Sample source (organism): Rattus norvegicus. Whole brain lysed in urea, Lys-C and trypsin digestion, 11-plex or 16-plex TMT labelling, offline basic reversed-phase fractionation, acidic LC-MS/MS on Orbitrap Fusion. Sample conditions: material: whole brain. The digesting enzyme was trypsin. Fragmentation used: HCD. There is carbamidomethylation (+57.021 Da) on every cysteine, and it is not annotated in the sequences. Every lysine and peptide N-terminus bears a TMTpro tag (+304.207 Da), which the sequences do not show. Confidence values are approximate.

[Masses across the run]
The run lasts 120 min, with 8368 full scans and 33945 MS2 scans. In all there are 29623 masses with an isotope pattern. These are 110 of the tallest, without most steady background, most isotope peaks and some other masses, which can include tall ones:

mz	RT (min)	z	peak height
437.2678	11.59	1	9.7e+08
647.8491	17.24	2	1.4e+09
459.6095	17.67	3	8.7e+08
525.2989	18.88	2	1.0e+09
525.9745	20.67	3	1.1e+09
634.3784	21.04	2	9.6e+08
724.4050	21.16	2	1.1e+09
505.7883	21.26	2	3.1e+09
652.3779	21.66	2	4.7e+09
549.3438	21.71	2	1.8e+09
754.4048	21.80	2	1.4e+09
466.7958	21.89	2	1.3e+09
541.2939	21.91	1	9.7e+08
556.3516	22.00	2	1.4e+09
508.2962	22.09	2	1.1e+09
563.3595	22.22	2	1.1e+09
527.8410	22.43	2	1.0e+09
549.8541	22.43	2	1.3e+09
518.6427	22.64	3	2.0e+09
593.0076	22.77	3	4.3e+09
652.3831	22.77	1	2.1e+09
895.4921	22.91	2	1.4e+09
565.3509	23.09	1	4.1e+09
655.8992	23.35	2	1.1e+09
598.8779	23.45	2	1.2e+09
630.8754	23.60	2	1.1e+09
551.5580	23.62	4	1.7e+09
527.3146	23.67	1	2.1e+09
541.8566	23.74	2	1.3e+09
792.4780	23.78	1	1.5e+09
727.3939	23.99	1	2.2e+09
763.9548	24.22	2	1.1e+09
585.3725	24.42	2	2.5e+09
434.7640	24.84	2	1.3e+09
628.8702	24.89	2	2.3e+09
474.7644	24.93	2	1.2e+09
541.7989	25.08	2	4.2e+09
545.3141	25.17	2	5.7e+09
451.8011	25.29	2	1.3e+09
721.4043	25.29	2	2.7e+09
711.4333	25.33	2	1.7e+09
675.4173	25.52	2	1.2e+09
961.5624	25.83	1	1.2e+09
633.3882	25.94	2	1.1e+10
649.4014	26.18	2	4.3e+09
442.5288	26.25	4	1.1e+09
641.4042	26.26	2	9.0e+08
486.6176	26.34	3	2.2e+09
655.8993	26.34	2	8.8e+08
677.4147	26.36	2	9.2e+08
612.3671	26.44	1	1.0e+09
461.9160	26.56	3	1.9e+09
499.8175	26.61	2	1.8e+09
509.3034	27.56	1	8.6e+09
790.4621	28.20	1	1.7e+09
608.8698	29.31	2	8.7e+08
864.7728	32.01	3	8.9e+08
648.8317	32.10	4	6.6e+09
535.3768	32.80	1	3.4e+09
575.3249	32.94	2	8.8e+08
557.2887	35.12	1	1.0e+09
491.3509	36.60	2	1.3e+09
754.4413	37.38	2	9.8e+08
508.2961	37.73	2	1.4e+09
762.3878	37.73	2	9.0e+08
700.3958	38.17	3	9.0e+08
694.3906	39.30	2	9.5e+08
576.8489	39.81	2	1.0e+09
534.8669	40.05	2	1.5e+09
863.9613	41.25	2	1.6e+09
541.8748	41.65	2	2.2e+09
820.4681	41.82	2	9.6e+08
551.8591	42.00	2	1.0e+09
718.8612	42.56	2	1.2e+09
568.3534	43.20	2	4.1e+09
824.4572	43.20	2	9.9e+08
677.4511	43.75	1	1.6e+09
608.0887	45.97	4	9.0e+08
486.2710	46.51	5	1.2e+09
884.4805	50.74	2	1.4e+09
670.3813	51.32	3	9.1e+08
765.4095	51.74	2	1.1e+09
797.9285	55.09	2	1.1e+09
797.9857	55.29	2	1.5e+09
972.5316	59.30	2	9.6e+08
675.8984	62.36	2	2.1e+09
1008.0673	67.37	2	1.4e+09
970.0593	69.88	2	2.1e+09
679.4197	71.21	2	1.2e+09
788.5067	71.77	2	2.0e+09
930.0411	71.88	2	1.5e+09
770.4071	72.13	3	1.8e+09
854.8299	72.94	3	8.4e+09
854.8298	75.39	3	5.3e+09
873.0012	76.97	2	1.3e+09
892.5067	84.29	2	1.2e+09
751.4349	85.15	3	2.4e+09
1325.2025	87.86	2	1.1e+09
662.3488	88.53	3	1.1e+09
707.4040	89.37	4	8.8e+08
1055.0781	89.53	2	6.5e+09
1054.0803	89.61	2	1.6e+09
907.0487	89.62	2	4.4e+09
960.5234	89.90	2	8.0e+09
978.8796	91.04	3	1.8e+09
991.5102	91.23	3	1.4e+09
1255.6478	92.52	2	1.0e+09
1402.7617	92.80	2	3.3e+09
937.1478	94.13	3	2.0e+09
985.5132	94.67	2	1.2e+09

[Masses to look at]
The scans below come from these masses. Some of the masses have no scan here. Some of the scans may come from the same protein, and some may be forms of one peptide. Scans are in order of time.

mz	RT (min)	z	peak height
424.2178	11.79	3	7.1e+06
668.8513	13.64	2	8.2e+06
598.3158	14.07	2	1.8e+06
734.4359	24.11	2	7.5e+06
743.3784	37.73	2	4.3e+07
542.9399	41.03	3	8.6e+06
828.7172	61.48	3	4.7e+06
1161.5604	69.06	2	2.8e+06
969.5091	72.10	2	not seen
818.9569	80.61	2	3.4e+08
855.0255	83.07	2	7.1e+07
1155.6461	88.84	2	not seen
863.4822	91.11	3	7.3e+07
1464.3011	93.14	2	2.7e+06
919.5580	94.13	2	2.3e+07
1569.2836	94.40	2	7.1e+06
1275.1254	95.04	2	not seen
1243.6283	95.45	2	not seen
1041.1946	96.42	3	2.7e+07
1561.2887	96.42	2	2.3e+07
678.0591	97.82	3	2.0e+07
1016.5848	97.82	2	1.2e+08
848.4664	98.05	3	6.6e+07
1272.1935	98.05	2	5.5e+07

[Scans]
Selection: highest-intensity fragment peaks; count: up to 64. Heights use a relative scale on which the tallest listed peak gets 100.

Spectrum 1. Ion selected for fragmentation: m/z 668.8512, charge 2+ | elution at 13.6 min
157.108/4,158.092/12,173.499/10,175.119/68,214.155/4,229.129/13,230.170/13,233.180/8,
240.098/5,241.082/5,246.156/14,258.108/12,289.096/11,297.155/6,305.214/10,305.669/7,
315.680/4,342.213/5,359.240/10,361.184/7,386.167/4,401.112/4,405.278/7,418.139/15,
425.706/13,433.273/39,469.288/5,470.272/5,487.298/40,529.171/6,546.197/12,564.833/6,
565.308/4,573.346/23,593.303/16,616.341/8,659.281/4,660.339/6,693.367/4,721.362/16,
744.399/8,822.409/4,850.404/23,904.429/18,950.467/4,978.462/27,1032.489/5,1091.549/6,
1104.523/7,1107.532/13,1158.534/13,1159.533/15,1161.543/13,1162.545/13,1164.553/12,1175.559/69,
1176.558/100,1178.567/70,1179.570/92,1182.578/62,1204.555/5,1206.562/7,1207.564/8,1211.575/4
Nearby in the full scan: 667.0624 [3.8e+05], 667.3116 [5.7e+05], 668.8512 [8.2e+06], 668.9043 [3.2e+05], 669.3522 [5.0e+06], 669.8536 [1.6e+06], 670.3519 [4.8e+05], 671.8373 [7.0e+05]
Peaks accounted for: 157.108 y1-H2O, 158.092 y1-NH3, 175.119 y1, 229.129 y2-NH3, 246.156 y2, 305.214 intact tag, 342.213 y3-NH3, 359.240 y3, 386.167 QEQ internal, 405.278 a1, 418.139 CQE internal, 433.273 b1, 469.288 y4-H2O, 470.272 y4-NH3, 487.298 y4, 546.197 CQEQ internal, 565.308 a2, 593.303 b2, 616.341 y5, 660.339 precursor-NH3++, 693.367 a3, 721.362 b3, 744.399 y6, 822.409 a4, 850.404 b4, 904.429 y7, 950.467 a5, 978.462 b5, 1091.549 b6
Assignment: QCQEQIAR
Reliability: 0.99
Competing matches: none close
Source protein: Mitochondrial potassium channel ATP-binding subunit (Abcb8, Q5RKI8)

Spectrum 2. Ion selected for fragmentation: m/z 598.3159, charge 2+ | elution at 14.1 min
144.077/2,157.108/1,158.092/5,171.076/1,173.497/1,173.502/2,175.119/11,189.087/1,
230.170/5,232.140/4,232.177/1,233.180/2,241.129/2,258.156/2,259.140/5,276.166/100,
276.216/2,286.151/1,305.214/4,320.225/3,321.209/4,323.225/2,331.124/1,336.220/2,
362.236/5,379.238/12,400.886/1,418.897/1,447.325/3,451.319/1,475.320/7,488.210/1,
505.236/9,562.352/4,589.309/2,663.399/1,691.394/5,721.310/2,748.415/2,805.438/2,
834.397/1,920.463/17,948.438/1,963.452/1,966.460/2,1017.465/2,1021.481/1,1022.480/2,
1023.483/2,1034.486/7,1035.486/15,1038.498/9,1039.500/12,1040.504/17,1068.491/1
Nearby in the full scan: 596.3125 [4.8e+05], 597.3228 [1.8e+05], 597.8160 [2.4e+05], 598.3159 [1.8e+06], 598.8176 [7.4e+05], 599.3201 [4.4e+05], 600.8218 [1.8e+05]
Peaks accounted for: 157.108 y1-H2O, 158.092 y1-NH3, 175.119 y1, 258.156 y2-H2O, 259.140 y2-NH3, 276.166 y2, 305.214 intact tag, 331.124 SEGG internal, 362.236 b1, 447.325 a2, 475.320 b2, 488.210 y5-NH3, 505.236 y5, 562.352 b3, 589.309 precursor-H2O++, 663.399 a4, 691.394 b4, 721.310 y7, 748.415 b5, 805.438 b6, 834.397 y8, 920.463 b7
Assignment: GISEGGDTR
Reliability: 0.99
Competing matches: none close
Source protein: Coiled-coil domain containing 149 (Ccdc149, A0A8I6ARX4)

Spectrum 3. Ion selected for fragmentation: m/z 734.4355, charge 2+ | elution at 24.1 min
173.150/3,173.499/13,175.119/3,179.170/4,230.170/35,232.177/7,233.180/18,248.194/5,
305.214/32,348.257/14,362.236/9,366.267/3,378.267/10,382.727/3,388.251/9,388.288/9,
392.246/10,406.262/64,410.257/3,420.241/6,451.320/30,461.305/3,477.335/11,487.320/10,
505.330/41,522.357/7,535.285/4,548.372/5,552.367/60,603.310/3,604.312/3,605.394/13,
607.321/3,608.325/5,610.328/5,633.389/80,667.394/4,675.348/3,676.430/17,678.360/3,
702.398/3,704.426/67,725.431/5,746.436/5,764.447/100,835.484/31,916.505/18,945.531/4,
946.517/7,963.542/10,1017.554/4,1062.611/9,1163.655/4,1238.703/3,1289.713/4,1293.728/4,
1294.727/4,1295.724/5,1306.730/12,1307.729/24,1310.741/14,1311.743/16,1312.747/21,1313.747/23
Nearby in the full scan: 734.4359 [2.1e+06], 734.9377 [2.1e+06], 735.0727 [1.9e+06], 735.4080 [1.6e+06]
Peaks accounted for: 305.214 intact tag, 378.267 a1, 382.727 y4++, 406.262 b1, 451.320 y1, 477.335 a2, 487.320 b2-H2O, 505.330 b2, 552.367 y2, 605.394 a3, 633.389 b3, 667.394 y3, 676.430 a4, 704.426 b4, 725.431 precursor-H2O++, 746.436 y4-H2O, 764.447 y4, 835.484 y5, 916.505 b6, 945.531 y6-H2O, 946.517 y6-NH3, 963.542 y6, 1017.554 b7, 1062.611 y7
Assignment: TVQAPDTK
Reliability: 0.99
Competing matches: none close
Source protein: ARFGEF family member 3 (Arfgef3, A0A8I5ZMK5)

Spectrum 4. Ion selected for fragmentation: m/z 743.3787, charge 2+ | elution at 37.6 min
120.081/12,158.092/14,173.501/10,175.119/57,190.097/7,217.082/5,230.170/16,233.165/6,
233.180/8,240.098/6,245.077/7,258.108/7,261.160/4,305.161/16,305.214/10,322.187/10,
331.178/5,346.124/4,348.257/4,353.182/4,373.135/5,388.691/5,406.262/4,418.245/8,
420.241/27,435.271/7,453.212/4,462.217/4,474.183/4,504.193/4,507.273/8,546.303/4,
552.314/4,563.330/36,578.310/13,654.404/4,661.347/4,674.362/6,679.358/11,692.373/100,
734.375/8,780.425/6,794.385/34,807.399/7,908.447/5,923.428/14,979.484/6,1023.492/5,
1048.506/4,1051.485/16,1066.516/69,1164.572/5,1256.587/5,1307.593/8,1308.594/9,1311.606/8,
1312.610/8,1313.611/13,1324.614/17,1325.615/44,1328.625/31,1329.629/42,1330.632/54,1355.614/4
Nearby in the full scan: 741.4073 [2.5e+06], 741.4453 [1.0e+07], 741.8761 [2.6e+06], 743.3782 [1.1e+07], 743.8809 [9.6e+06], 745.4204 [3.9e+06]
Peaks accounted for: 120.081 Imm-F, 158.092 y1-NH3, 175.119 y1, 217.082 TD internal, 233.165 LF-CO internal, 240.098 EQ-H2O internal, 245.077 DE internal, 258.108 EQ internal, 261.160 LF internal, 305.161 y2-NH3, 305.214 intact tag, 322.187 y2, 346.124 TDE internal, 373.135 DEQ internal, 418.245 y3-NH3, 420.241 b1, 435.271 y3, 474.183 TDEQ internal, 507.273 b2, 546.303 y4-NH3, 563.330 y4, 578.310 b3, 661.347 b4-H2O, 674.362 y5-H2O, 679.358 b4, 692.373 y5, 734.375 precursor-H2O++, 794.385 b5, 807.399 y6, 908.447 y7, 923.428 b6, 979.484 y8, 1023.492 a7, 1048.506 y9-H2O, 1051.485 b7, 1066.516 y9, 1164.572 b8
Assignment: DSATDEQLFR
Reliability: 0.99
Competing matches: none close
Source protein: Geranylgeranyl transferase type-2 subunit alpha (Rabggta, Q08602)

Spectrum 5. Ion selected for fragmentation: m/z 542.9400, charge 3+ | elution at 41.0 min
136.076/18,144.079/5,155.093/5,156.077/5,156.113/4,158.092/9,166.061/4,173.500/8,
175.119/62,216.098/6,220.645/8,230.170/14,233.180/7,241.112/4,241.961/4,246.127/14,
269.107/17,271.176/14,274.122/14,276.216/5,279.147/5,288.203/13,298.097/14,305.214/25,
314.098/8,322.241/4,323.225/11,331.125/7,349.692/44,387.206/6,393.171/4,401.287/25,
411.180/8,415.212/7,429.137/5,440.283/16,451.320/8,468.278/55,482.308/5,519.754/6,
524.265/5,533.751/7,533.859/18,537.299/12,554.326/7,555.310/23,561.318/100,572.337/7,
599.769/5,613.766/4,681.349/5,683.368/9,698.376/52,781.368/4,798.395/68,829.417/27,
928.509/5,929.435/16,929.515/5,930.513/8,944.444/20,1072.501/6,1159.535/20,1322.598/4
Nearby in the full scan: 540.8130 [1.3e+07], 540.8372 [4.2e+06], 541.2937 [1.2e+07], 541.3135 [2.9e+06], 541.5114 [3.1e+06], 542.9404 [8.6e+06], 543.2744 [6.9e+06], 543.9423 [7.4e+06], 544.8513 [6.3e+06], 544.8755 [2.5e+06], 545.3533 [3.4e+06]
Peaks accounted for: 136.076 Imm-Y, 158.092 y1-NH3, 175.119 y1, 216.098 SQ internal, 241.112 MH-CO internal, 246.127 CL-CO internal, 269.107 MH internal, 271.176 y2-NH3, 274.122 CL internal, 288.203 y2, 298.097 HC internal, 305.214 intact tag, 331.125 SQD internal, 349.692 y5++, 387.206 CLI internal, 401.287 y3, 411.180 HCL internal, 415.212 y6++, 429.137 MHC internal, 440.283 a1, 468.278 b1, 524.265 HCLI internal, 533.751 b6++, 537.299 b2-H2O, 555.310 b2, 561.318 y4, 613.766 b7++, 681.349 y5-NH3, 683.368 b3, 698.376 y5, 781.368 b4-NH3, 798.395 b4, 829.417 y6, 929.435 b5, 944.444 y7, 1072.501 y8, 1159.535 y9
Assignment: YSQDMHCLIR
Reliability: 0.99
Competing matches: none close
Source protein: AP2-associated protein kinase 1 (Aak1, A0A8I6A6D5)

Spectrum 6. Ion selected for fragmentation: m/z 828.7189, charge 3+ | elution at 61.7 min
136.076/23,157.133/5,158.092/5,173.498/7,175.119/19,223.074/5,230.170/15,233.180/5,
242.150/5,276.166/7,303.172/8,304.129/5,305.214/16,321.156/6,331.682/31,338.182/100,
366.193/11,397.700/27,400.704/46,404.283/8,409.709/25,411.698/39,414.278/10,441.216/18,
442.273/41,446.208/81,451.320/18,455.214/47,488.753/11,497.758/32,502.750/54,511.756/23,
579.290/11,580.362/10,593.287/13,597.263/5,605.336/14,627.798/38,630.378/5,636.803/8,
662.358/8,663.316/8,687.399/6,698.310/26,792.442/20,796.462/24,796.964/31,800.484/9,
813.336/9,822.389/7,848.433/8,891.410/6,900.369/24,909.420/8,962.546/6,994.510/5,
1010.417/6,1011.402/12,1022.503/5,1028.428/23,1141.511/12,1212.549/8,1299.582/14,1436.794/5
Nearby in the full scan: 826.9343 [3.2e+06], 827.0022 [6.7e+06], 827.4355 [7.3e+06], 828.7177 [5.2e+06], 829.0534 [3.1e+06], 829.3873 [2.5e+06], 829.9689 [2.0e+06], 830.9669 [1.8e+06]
Peaks accounted for: 136.076 Imm-Y, 158.092 y1-NH3, 175.119 y1, 242.150 IQ internal, 303.172 b2++, 305.214 intact tag, 321.156 y2-NH3, 331.682 b3++, 338.182 y2, 411.698 b4++, 414.278 a1, 442.273 b1, 446.208 b5-H2O++, 455.214 b5++, 502.750 b6-H2O++, 511.756 b6++, 593.287 b7++, 597.263 y5, 605.336 b2, 627.798 b8-H2O++, 636.803 b8++, 662.358 b3, 663.316 b9-H2O++, 698.310 y6, 813.336 y7, 822.389 b4, 891.410 b5-H2O, 900.369 y8, 909.420 b5, 994.510 a6, 1010.417 y9-H2O, 1011.402 y9-NH3, 1022.503 b6, 1028.428 y9, 1141.511 y10, 1212.549 y11, 1299.582 y12
Assignment: HYGCSLYSAIQSDTSGDYR
Reliability: 0.99
Competing matches: none close
Source protein: Annexin A3 (Anxa3, P14669)

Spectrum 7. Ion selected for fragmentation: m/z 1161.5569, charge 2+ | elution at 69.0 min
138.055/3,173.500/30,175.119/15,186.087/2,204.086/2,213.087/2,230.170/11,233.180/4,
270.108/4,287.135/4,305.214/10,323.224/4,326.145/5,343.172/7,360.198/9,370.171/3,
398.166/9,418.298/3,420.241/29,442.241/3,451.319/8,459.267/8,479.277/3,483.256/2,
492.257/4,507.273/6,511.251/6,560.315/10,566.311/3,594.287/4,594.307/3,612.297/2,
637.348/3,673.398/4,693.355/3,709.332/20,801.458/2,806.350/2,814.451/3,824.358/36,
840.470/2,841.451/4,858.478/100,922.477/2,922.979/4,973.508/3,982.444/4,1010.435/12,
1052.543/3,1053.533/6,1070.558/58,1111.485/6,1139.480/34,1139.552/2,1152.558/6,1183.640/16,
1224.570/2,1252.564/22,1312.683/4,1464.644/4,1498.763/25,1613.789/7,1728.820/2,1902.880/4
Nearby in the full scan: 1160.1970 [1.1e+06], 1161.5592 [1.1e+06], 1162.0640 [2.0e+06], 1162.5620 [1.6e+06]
Peaks accounted for: 175.119 y1, 186.087 GQ internal, 213.087 PD internal, 270.108 PDG internal, 305.214 intact tag, 343.172 y3-NH3, 360.198 y3, 398.166 PDGQ internal, 420.241 b1, 442.241 y4-NH3, 459.267 y4, 479.277 a2, 507.273 b2, 511.251 PDGQI internal, 560.315 y5, 566.311 a3, 594.307 b3, 612.297 PDGQIT internal, 673.398 y6, 709.332 b4, 801.458 y7, 806.350 b5-H2O, 824.358 b5, 840.470 y8-H2O, 841.451 y8-NH3, 858.478 y8, 973.508 y9, 982.444 a6, 1010.435 b6, 1052.543 y10-H2O, 1053.533 y10-NH3, 1070.558 y10, 1111.485 a7, 1139.480 b7, 1152.558 precursor-H2O++, 1183.640 y11, 1224.570 a8, 1252.564 b8, 1312.683 y12, 1464.644 b10, 1498.763 y13, 1613.789 y14, 1728.820 y15, 1902.880 y17
Assignment: DSSDDWEIPDGQITVGQR
Reliability: 0.99
Competing matches: none close
Source protein: non-specific serine/threonine protein kinase (Braf, A0ABK0LDY4)

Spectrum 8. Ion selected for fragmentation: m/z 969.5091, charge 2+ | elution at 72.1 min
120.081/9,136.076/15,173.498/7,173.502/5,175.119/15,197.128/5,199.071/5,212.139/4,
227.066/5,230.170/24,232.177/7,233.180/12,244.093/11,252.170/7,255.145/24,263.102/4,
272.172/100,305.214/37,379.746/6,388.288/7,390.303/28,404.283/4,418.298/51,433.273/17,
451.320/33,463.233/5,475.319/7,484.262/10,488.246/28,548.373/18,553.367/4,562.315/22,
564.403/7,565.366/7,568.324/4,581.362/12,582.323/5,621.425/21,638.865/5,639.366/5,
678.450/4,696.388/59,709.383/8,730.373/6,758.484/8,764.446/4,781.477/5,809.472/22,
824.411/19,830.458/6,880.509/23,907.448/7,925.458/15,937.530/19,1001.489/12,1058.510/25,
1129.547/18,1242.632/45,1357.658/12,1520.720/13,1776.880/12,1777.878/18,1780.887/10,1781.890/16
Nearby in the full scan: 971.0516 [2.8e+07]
Peaks accounted for: 136.076 Imm-Y, 175.119 y1, 255.145 y2-NH3, 272.172 y2, 305.214 intact tag, 390.303 a1, 418.298 b1, 488.246 y4, 553.367 a2, 581.362 b2, 696.388 b3, 730.373 y6, 781.477 a4, 809.472 b4, 880.509 b5, 937.530 b6, 1001.489 y9, 1058.510 y10, 1129.547 y11, 1242.632 y12, 1357.658 y13, 1520.720 y14
Assignment: LYDLAGPSSLESEPR
Reliability: 0.99
Competing matches: none close
Source protein: ARFGEF family member 3 (Arfgef3, A0A8I5ZMK5)

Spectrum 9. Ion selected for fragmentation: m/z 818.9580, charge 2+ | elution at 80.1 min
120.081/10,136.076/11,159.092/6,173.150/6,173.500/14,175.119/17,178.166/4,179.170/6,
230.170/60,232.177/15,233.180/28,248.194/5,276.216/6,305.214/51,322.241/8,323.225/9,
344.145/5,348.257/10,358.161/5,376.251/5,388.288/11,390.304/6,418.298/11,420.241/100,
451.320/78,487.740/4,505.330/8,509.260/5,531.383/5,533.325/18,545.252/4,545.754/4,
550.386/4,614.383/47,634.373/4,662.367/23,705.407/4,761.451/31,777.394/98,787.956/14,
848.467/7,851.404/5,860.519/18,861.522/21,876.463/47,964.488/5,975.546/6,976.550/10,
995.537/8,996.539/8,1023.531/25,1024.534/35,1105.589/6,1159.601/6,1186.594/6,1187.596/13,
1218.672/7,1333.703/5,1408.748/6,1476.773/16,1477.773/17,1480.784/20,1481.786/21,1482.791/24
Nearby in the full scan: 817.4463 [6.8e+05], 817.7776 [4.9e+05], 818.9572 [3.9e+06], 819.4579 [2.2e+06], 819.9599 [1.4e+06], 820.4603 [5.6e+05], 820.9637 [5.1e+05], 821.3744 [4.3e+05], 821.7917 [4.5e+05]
Peaks accounted for: 120.081 Imm-F, 136.076 Imm-Y, 305.214 intact tag, 344.145 EDV internal, 358.161 IED internal, 420.241 b1, 451.320 y1, 505.330 a2, 533.325 b2, 614.383 y2, 634.373 a3, 662.367 b3, 761.451 y3, 777.394 b4, 848.467 a5, 860.519 y4, 876.463 b5, 975.546 y5, 995.537 a6, 996.539 a6 13C, 1023.531 b6, 1186.594 b7
Assignment: DIEDVFYK
Reliability: 0.99
Competing matches: none close
Source protein: Serine/arginine-rich splicing factor 1 (Srsf1, A0A8I6GMR8)

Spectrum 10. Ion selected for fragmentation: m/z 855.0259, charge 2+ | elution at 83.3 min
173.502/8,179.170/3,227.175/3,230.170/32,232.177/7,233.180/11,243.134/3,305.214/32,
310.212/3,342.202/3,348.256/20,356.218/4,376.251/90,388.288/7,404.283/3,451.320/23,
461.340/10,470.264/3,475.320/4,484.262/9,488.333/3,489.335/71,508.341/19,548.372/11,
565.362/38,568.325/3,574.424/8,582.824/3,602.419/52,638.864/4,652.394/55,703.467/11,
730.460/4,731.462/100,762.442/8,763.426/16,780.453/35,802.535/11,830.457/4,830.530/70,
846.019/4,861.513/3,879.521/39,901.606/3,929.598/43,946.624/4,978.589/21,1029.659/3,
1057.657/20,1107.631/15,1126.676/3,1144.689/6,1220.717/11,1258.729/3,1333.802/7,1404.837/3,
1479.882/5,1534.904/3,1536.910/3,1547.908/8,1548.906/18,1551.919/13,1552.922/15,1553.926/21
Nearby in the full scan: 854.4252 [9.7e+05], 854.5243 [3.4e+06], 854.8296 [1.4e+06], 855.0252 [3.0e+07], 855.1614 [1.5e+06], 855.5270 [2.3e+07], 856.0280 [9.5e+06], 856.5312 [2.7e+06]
Peaks accounted for: 227.175 LL internal, 243.134 LE internal, 305.214 intact tag, 342.202 LEV internal, 348.256 a1, 356.218 LLE internal, 376.251 b1, 451.320 y1, 461.340 a2, 489.335 b2, 508.341 y2, 565.362 y3, 574.424 a3, 602.419 b3, 652.394 y4, 703.467 a4, 731.462 b4, 762.442 y5-H2O, 763.426 y5-NH3, 780.453 y5, 802.535 a5, 830.530 b5, 846.019 precursor-H2O++, 861.513 y6-H2O, 879.521 y6, 901.606 a6, 929.598 b6, 978.589 y7, 1029.659 a7, 1057.657 b7, 1107.631 y8, 1126.676 b8-H2O, 1144.689 b8, 1220.717 y9, 1258.729 b10, 1333.802 y10
Assignment: ALLEVVQSGGK
Reliability: 0.99
Competing matches: none close
Source protein: Proteasome subunit alpha type-7 (Psma7, P48004)

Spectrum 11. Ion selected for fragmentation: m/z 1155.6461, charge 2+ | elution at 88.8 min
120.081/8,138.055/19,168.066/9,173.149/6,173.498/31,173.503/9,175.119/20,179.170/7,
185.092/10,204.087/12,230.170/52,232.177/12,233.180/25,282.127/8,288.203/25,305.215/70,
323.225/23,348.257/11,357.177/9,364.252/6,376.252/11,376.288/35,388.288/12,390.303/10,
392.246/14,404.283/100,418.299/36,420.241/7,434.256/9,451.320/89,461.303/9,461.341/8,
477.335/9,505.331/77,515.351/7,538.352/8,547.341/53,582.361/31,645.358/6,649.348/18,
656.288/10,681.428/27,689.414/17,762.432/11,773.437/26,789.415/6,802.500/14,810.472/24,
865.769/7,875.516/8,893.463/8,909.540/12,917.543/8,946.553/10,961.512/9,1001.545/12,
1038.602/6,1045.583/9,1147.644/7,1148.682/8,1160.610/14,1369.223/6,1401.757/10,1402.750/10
Peaks accounted for: 305.215 intact tag, 357.177 LNE internal, 376.288 a1, 404.283 b1, 451.320 y1, 477.335 a2, 505.331 b2, 582.361 y2, 656.288 PSLNED internal, 681.428 y3, 689.414 b4, 802.500 b5, 810.472 y4, 909.540 y5, 1045.583 b7, 1160.610 b8, 1401.757 b10, 1402.750 b10 13C
Assignment: VTPSLNEDLQVEVMK
Reliability: 0.99
Competing matches: none close
Source protein: ARFGEF family member 3 (Arfgef3, A0A8I5ZMK5)

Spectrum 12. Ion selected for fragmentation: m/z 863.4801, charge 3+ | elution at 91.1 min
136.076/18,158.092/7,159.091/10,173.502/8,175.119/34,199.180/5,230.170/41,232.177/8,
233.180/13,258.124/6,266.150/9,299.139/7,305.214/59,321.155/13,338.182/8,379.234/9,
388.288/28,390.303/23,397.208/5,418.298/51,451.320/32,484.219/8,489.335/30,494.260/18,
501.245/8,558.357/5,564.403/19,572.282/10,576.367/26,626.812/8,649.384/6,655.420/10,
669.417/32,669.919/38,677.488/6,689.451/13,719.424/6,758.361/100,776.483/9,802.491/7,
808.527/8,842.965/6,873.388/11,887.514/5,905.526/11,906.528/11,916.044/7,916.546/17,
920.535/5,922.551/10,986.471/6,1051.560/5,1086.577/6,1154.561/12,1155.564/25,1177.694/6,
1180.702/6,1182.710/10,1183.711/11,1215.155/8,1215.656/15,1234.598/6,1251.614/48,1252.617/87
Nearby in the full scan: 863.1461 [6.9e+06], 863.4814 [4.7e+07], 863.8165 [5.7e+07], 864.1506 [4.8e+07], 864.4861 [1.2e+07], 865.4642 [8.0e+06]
Peaks accounted for: 136.076 Imm-Y, 158.092 y1-NH3, 159.091 Imm-W, 175.119 y1, 258.124 WA internal, 266.150 PPA internal, 305.214 intact tag, 321.155 y2-NH3, 338.182 y2, 379.234 PPAI internal, 390.303 a1, 397.208 PAID internal, 418.298 b1, 484.219 y3-NH3, 489.335 b2, 494.260 PPAID internal, 501.245 y3, 558.357 b3-H2O, 572.282 y4, 576.367 b3, 649.384 SEK internal, 669.417 b7++, 669.919 b7++ 13C, 689.451 b4, 758.361 y5, 776.483 b5, 873.388 y6, 887.514 b6-H2O, 905.526 b6, 906.528 b6 13C, 916.044 b12++, 986.471 y7, 1154.561 y9, 1234.598 y10-NH3, 1251.614 y10
Assignment: LASLSEKPPAIDWAYYR
Reliability: 0.99
Competing matches: none close
Source protein: ATP synthase peripheral stalk subunit d, mitochondrial (Atp5pd, P31399)

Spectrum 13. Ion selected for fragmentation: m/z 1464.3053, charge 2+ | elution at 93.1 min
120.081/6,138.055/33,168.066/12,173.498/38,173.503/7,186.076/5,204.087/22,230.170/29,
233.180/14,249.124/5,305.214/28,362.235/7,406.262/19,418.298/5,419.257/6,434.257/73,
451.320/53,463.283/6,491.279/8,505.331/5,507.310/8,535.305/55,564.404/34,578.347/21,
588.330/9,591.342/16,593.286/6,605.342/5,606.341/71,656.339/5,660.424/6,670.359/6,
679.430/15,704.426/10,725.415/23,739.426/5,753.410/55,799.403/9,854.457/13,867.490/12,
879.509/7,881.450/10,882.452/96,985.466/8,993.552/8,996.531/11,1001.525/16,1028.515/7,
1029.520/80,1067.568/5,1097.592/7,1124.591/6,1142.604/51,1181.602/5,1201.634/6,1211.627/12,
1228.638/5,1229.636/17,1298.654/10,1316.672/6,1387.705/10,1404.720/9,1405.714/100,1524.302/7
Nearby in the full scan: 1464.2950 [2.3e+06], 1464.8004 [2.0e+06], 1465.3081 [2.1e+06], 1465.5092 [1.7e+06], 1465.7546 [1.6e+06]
Peaks accounted for: 305.214 intact tag, 419.257 b1, 451.320 y1, 564.404 y2, 670.359 b4, 679.430 y3, 799.403 b5, 985.466 b7
Assignment: NGGHEADAQILELNQQLLDLK
Reliability: 0.90
Competing matches: none close
Source protein: Microtubule-associated protein RP/EB family member 3 (Mapre3, Q5XIT1)

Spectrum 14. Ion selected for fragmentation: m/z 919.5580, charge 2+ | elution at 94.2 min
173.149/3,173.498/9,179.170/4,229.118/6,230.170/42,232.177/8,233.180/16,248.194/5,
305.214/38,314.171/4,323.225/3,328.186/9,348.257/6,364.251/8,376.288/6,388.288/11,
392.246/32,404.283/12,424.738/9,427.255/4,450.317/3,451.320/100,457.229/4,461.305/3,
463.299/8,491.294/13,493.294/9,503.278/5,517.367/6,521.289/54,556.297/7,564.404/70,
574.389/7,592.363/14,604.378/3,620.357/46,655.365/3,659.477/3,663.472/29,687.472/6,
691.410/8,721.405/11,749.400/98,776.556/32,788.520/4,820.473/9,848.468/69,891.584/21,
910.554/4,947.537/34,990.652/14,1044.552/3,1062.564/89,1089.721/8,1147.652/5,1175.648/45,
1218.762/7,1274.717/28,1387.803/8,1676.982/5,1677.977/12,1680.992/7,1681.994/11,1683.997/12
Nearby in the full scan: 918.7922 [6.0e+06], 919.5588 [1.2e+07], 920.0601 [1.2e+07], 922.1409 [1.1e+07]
Peaks accounted for: 229.118 EV internal, 305.214 intact tag, 314.171 VVD internal, 328.186 VEV internal, 364.251 a1, 392.246 b1, 427.255 VEVV internal, 451.320 y1, 457.229 EVEV internal, 493.294 a2, 503.278 b2-H2O, 521.289 b2, 564.404 y2, 592.363 a3, 620.357 b3, 663.472 y3, 721.405 a4, 749.400 b4, 776.556 y4, 820.473 a5, 848.468 b5, 891.584 y5, 910.554 precursor-H2O++, 947.537 b6, 990.652 y6, 1044.552 b7-H2O, 1062.564 b7, 1089.721 y7, 1147.652 a8, 1175.648 b8, 1218.762 y8, 1274.717 b9, 1387.803 b10
Assignment: SEVEVVDLVLK
Reliability: 0.99
Competing matches: none close
Source protein: DENN domain containing 6B (Dennd6b, D3ZAE3)

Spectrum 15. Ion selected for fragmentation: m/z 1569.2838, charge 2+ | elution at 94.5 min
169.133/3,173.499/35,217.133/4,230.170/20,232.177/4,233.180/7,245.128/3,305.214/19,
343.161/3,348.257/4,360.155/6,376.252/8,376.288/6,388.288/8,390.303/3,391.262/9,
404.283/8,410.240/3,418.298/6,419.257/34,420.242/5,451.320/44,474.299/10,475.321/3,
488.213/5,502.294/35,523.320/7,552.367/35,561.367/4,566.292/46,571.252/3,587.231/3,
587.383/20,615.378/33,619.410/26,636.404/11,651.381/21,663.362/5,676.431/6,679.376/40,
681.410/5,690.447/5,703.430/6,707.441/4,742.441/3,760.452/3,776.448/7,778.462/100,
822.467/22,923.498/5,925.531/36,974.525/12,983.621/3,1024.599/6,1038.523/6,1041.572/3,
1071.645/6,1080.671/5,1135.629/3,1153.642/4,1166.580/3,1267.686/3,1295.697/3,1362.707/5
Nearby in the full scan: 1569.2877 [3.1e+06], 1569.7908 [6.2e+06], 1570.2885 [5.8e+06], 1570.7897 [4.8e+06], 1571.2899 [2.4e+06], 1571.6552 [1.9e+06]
Peaks accounted for: 217.133 PF-CO internal, 245.128 PF internal, 305.214 intact tag, 343.161 DLN internal, 360.155 PFD internal, 391.262 a1, 419.257 b1, 451.320 y1, 488.213 PFDQ internal, 502.294 b2-CH4SO, 552.367 y2, 566.292 b2, 615.378 b3-CH4SO, 651.381 a3, 679.376 b3, 681.410 y3, 760.452 y4-H2O, 778.462 y4, 923.498 b5, 925.531 y5, 974.525 b6-CH4SO, 1024.599 y6, 1038.523 b6, 1135.629 y7-H2O, 1153.642 y7, 1166.580 b7, 1267.686 y8
Assignment: NM[+15.9949]IPFDQM[+15.9949]TIDDLNEVFPETK
Reliability: 0.99
Competing matches: none close
Source protein: ATP synthase peripheral stalk subunit d, mitochondrial (Atp5pd, P31399)

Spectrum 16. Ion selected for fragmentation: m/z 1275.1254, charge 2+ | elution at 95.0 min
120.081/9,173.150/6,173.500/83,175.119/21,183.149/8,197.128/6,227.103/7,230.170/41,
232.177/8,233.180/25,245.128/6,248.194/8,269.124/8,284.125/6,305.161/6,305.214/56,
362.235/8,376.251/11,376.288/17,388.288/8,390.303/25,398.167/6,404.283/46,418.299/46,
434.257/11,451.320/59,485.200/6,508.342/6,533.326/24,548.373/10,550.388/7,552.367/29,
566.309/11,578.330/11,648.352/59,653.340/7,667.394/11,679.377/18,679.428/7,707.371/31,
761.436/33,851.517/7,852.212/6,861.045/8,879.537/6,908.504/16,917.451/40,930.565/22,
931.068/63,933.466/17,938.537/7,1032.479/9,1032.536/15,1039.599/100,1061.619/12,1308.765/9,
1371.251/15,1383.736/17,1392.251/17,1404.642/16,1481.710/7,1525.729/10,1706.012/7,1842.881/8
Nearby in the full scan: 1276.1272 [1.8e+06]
Peaks accounted for: 120.081 Imm-F, 175.119 y1, 305.161 y2-NH3, 305.214 intact tag, 390.303 a1, 418.299 b1, 566.309 y4, 578.330 b2, 653.340 y5, 679.377 a3, 707.371 b3, 917.451 y7, 933.466 b5, 1032.479 y8, 1032.536 b6, 1404.642 y12, 1842.881 y16
Assignment: LCEPEVLGSVEDTYSPFFR
Reliability: 0.99
Competing matches: none close
Source protein: Zinc finger CCCH domain-containing protein 14 (Zc3h14, Q7TMD5)

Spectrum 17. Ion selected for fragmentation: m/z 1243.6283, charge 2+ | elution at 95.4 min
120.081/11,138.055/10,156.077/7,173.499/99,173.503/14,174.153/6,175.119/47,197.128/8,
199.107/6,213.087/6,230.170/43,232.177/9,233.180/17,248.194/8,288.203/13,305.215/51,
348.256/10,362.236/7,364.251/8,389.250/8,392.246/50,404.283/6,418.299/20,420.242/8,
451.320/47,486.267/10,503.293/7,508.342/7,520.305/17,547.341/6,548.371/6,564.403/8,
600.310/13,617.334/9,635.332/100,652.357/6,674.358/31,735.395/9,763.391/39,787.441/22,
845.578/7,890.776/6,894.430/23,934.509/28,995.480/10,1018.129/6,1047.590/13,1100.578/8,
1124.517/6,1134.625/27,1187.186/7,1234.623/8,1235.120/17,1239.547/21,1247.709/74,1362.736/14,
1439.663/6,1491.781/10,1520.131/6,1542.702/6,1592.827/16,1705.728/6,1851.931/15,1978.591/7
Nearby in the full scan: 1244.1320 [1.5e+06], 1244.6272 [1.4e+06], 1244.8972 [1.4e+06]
Peaks accounted for: 120.081 Imm-F, 175.119 y1, 288.203 y2, 305.215 intact tag, 364.251 a1, 389.250 y3, 392.246 b1, 486.267 y4-NH3, 503.293 y4, 520.305 b2, 600.310 y5-NH3, 617.334 y5, 635.332 b3, 674.358 y6, 735.395 a4, 763.391 b4, 787.441 y7, 894.430 b5, 934.509 y8, 995.480 b6, 1047.590 y9, 1124.517 b7, 1134.625 y10, 1234.623 precursor-H2O++, 1235.120 precursor-NH3++, 1239.547 b8, 1247.709 y11, 1362.736 y12, 1439.663 b10, 1491.781 y13, 1592.827 y14, 1851.931 y16
Assignment: SQDQMTEDLSLFLGNNTIR
Reliability: 0.99
Competing matches: none close
Source protein: Zinc finger CCCH domain-containing protein 14 (Zc3h14, Q7TMD5)

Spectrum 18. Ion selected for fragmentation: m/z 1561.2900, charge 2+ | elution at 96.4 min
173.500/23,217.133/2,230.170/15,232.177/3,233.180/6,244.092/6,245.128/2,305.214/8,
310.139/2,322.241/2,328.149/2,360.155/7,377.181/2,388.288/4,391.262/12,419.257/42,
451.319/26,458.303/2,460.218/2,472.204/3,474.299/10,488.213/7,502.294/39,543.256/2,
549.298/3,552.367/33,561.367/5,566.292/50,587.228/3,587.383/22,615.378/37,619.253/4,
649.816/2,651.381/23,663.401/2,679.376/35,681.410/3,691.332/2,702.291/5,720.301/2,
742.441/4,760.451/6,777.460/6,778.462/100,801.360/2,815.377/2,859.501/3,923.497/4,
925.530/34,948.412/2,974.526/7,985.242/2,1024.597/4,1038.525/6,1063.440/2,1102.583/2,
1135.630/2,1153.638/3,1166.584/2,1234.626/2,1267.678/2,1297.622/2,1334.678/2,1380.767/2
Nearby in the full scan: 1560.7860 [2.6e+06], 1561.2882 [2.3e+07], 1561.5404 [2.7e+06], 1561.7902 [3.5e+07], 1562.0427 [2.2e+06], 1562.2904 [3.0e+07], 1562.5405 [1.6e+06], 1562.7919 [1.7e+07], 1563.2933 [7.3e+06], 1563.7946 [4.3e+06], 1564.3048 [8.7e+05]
Against scan 15, the neutral mass is about 15.99 Da lighter. Recurring here: scan 15's y1, y2, y3, y4, y5, y6, y7 and y8.
Peaks accounted for: 217.133 PF-CO internal, 244.092 DQ internal, 245.128 PF internal, 305.214 intact tag, 310.139 PET-H2O internal, 328.149 PET internal, 360.155 PFD internal, 391.262 a1, 419.257 b1, 451.319 y1, 472.204 DLNE internal, 488.213 PFDQ internal, 502.294 b2-CH4SO, 552.367 y2, 566.292 b2, 615.378 b3-CH4SO, 619.253 PFDQM internal, 651.381 a3, 663.401 y3-H2O, 679.376 b3, 681.410 y3, 720.301 PFDQMT internal, 760.451 y4-H2O, 778.462 y4, 859.501 b5-CH4SO, 923.497 b5, 925.530 y5, 974.526 b6-CH4SO, 1024.597 y6, 1038.525 b6, 1102.583 b7-CH4SO, 1135.630 y7-H2O, 1153.638 y7, 1166.584 b7, 1267.678 y8, 1297.622 b8, 1334.678 b9-CH4SO, 1380.767 y9
Assignment: NM[+15.9949]IPFDQMTIDDLNEVFPETK
Reliability: 0.99
Competing matches: none close
Source protein: ATP synthase peripheral stalk subunit d, mitochondrial (Atp5pd, P31399)

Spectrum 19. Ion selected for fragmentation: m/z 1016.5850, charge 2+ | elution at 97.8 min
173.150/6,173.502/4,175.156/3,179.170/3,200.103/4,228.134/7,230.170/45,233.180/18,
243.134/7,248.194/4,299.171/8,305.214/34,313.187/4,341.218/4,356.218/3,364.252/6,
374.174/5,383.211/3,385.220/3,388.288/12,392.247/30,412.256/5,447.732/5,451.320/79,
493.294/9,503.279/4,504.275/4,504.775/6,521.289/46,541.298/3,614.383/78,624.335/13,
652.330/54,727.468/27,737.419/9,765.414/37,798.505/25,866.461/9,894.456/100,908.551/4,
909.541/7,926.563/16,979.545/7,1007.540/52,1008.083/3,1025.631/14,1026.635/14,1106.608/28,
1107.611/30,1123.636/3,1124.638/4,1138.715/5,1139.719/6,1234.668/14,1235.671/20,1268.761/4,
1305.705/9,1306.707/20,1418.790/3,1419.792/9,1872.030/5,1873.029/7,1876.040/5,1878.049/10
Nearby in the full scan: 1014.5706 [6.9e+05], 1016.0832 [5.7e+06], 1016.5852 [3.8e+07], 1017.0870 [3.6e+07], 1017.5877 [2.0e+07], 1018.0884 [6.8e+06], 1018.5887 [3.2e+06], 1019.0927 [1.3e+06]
Peaks accounted for: 200.103 QA internal, 228.134 VQ internal, 243.134 LE internal, 299.171 VQA internal, 305.214 intact tag, 313.187 QAI internal, 341.218 IVQ internal, 356.218 LEI internal, 364.252 a1, 374.174 EML internal, 392.247 b1, 412.256 IVQA internal, 451.320 y1, 493.294 a2, 503.279 b2-H2O, 521.289 b2, 614.383 y2, 624.335 a3, 652.330 b3, 727.468 y3, 737.419 a4, 765.414 b4, 798.505 y4, 866.461 a5, 894.456 b5, 909.541 y5-NH3, 926.563 y5, 979.545 a6, 1007.540 b6, 1025.631 y6, 1026.635 y6 13C, 1106.608 b7, 1107.611 b7 13C, 1138.715 y7, 1139.719 y7 13C, 1234.668 b8, 1235.671 b8 13C, 1305.705 b9, 1418.790 b10
Assignment: SEMLEIVQAIYK
Reliability: 0.99
Competing matches: none close
Source protein: Hippocalcin-like protein 1 (Hpcal1, P62749)

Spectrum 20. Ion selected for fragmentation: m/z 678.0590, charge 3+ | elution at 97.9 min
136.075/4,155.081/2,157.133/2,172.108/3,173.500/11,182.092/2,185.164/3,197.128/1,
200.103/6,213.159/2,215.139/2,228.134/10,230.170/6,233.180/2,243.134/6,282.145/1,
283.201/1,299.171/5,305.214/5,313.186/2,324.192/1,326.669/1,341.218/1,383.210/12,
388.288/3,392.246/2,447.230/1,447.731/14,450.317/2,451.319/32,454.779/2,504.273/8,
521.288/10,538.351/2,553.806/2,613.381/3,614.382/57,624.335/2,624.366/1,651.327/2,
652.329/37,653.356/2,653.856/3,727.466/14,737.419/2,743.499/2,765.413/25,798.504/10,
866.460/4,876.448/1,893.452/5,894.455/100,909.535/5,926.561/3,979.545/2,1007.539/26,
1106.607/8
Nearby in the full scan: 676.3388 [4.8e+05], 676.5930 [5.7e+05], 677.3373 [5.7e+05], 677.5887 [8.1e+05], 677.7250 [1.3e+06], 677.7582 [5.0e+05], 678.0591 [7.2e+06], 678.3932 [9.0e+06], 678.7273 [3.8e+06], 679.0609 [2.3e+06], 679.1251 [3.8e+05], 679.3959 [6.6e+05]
The same neutral mass as scan 19, in a different charge state and at about the same time. Recurring here: scan 19's b5, b6, b7, y1, y2, y3, y4 and y5.
Peaks accounted for: 136.075 Imm-Y, 172.108 QA-CO internal, 185.164 IV-CO internal, 200.103 QA internal, 213.159 IV internal, 215.139 LE-CO internal, 228.134 VQ internal, 243.134 LE internal, 299.171 VQA internal, 305.214 intact tag, 313.186 QAI internal, 341.218 IVQ internal, 392.246 b1, 451.319 y1, 521.288 b2, 614.382 y2, 624.335 a3, 652.329 b3, 727.466 y3, 737.419 a4, 765.413 b4, 798.504 y4, 866.460 a5, 876.448 b5-H2O, 894.455 b5, 909.535 y5-NH3, 926.561 y5, 979.545 a6, 1007.539 b6, 1106.607 b7
Assignment: SEMLEIVQAIYK
Reliability: 0.99
Competing matches: none close
Source protein: Hippocalcin-like protein 1 (Hpcal1, P62749)

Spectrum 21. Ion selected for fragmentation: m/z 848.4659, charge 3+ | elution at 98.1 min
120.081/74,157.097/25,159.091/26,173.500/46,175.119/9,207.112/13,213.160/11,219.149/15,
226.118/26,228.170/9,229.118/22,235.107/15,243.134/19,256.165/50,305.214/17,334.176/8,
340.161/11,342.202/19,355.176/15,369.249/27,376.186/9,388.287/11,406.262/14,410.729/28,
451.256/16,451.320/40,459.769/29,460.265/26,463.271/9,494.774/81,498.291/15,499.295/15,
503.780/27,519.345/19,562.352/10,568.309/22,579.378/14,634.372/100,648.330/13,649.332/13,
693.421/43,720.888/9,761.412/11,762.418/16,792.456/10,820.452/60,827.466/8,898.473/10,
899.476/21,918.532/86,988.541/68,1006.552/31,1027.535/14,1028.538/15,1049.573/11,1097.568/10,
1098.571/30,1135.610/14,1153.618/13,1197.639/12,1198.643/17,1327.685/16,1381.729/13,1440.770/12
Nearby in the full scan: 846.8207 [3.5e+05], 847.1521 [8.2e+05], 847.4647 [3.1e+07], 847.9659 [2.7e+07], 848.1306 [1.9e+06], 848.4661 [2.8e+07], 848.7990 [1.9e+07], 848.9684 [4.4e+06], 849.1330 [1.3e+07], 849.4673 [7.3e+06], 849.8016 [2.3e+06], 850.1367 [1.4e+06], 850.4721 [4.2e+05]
Peaks accounted for: 120.081 Imm-F, 159.091 Imm-W, 207.112 SF-CO internal, 226.118 PQ internal, 229.118 ID internal, 235.107 SF internal, 243.134 EI internal, 305.214 intact tag, 334.176 VSF internal, 340.161 PQN internal, 342.202 VEI internal, 376.186 FVE internal, 406.262 b1, 451.256 y5-NH3++, 451.320 y1, 459.769 y5++, 519.345 b2, 562.352 y2-NH3, 579.378 y2, 634.372 b3, 693.421 y3, 792.456 a4, 820.452 b4, 918.532 y5, 988.541 b6-H2O, 1006.552 b6, 1049.573 y6, 1135.610 b7-H2O, 1153.618 b7, 1381.729 b9
Assignment: TIDWVSFVEIMPQNQK
Reliability: 0.99
Competing matches: none close
Source protein: ATP synthase peripheral stalk subunit d, mitochondrial (Atp5pd, P31399)

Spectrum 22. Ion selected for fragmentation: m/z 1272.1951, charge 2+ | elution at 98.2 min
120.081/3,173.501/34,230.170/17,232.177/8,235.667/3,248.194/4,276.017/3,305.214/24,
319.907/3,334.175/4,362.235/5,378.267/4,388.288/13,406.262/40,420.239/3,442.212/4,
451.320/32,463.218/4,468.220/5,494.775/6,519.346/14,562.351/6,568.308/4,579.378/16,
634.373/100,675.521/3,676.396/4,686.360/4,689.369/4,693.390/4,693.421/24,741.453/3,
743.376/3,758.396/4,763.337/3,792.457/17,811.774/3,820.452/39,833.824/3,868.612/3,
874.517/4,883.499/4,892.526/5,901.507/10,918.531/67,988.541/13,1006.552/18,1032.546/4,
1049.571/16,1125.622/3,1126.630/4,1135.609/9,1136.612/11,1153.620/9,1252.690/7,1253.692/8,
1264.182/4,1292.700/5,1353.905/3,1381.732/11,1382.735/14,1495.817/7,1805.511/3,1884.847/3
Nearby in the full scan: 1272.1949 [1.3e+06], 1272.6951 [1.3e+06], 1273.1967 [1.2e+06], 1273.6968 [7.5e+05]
The same neutral mass as scan 21, at another charge and at about the same time. The peaks in common include scan 21's b6, b7, b9, y1, y2, y3, y5 and y6.
Peaks accounted for: 120.081 Imm-F, 305.214 intact tag, 334.175 VSF internal, 378.267 a1, 406.262 b1, 451.320 y1, 463.218 SFVE internal, 468.220 PQNQ internal, 519.346 b2, 562.351 y2-NH3, 579.378 y2, 634.373 b3, 676.396 y3-NH3, 693.421 y3, 792.457 a4, 820.452 b4, 901.507 b5-H2O, 918.531 y5, 988.541 b6-H2O, 1006.552 b6, 1032.546 y6-NH3, 1049.571 y6, 1125.622 a7, 1126.630 a7 13C, 1135.609 b7-H2O, 1136.612 b7-H2O 13C, 1153.620 b7, 1252.690 b8, 1253.692 b8 13C, 1381.732 b9, 1382.735 b9 13C
Assignment: TIDWVSFVEIMPQNQK
Reliability: 0.99
Competing matches: none close
Source protein: ATP synthase peripheral stalk subunit d, mitochondrial (Atp5pd, P31399)

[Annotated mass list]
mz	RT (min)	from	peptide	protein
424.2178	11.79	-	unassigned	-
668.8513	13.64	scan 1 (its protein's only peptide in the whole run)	QCQEQIAR	Abcb8 (rests on one peptide)
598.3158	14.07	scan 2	GISEGGDTR	Ccdc149
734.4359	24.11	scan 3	TVQAPDTK	Arfgef3
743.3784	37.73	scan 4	DSATDEQLFR	Rabggta
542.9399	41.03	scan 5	YSQDMHCLIR	Aak1
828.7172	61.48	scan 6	HYGCSLYSAIQSDTSGDYR	Anxa3
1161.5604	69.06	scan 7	DSSDDWEIPDGQITVGQR	Braf
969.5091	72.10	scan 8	LYDLAGPSSLESEPR	Arfgef3
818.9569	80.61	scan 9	DIEDVFYK	Srsf1
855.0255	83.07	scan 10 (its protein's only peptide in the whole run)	ALLEVVQSGGK	Psma7 (rests on one peptide)
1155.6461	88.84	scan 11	VTPSLNEDLQVEVMK	Arfgef3
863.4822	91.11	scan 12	LASLSEKPPAIDWAYYR	Atp5pd
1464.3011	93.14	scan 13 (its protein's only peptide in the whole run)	NGGHEADAQILELNQQLLDLK	Mapre3 (rests on one peptide)
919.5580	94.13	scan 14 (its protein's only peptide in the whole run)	SEVEVVDLVLK	Dennd6b (rests on one peptide)
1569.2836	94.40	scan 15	NM[+15.9949]IPFDQM[+15.9949]TIDDLNEVFPETK	Atp5pd
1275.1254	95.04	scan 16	LCEPEVLGSVEDTYSPFFR	Zc3h14
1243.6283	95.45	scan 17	SQDQMTEDLSLFLGNNTIR	Zc3h14
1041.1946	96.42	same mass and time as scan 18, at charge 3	NM[+15.9949]IPFDQMTIDDLNEVFPETK	Atp5pd
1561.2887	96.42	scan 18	NM[+15.9949]IPFDQMTIDDLNEVFPETK	Atp5pd
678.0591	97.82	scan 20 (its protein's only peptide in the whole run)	SEMLEIVQAIYK	Hpcal1 (rests on one peptide)
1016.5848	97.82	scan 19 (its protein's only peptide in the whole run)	SEMLEIVQAIYK	Hpcal1 (rests on one peptide)
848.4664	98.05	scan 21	TIDWVSFVEIMPQNQK	Atp5pd
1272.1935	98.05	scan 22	TIDWVSFVEIMPQNQK	Atp5pd

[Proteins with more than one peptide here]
- Scans 3, 8 and 11: 3 peptides of ARFGEF family member 3 (Arfgef3, A0A8I5ZMK5). These scans cover residues 103-117, 376-390 and 1743-1750 of its 2171 residues.
- Scans 12, 15, 18, 21 and 22: 3 peptides of ATP synthase peripheral stalk subunit d, mitochondrial (Atp5pd, P31399). These scans cover residues 10-25, 42-58 and 124-144 of its 161 residues.
- Scans 16 and 17: 2 peptides of Zinc finger CCCH domain-containing protein 14 (Zc3h14, Q7TMD5). These scans cover residues 43-61 and 260-278 of its 736 residues.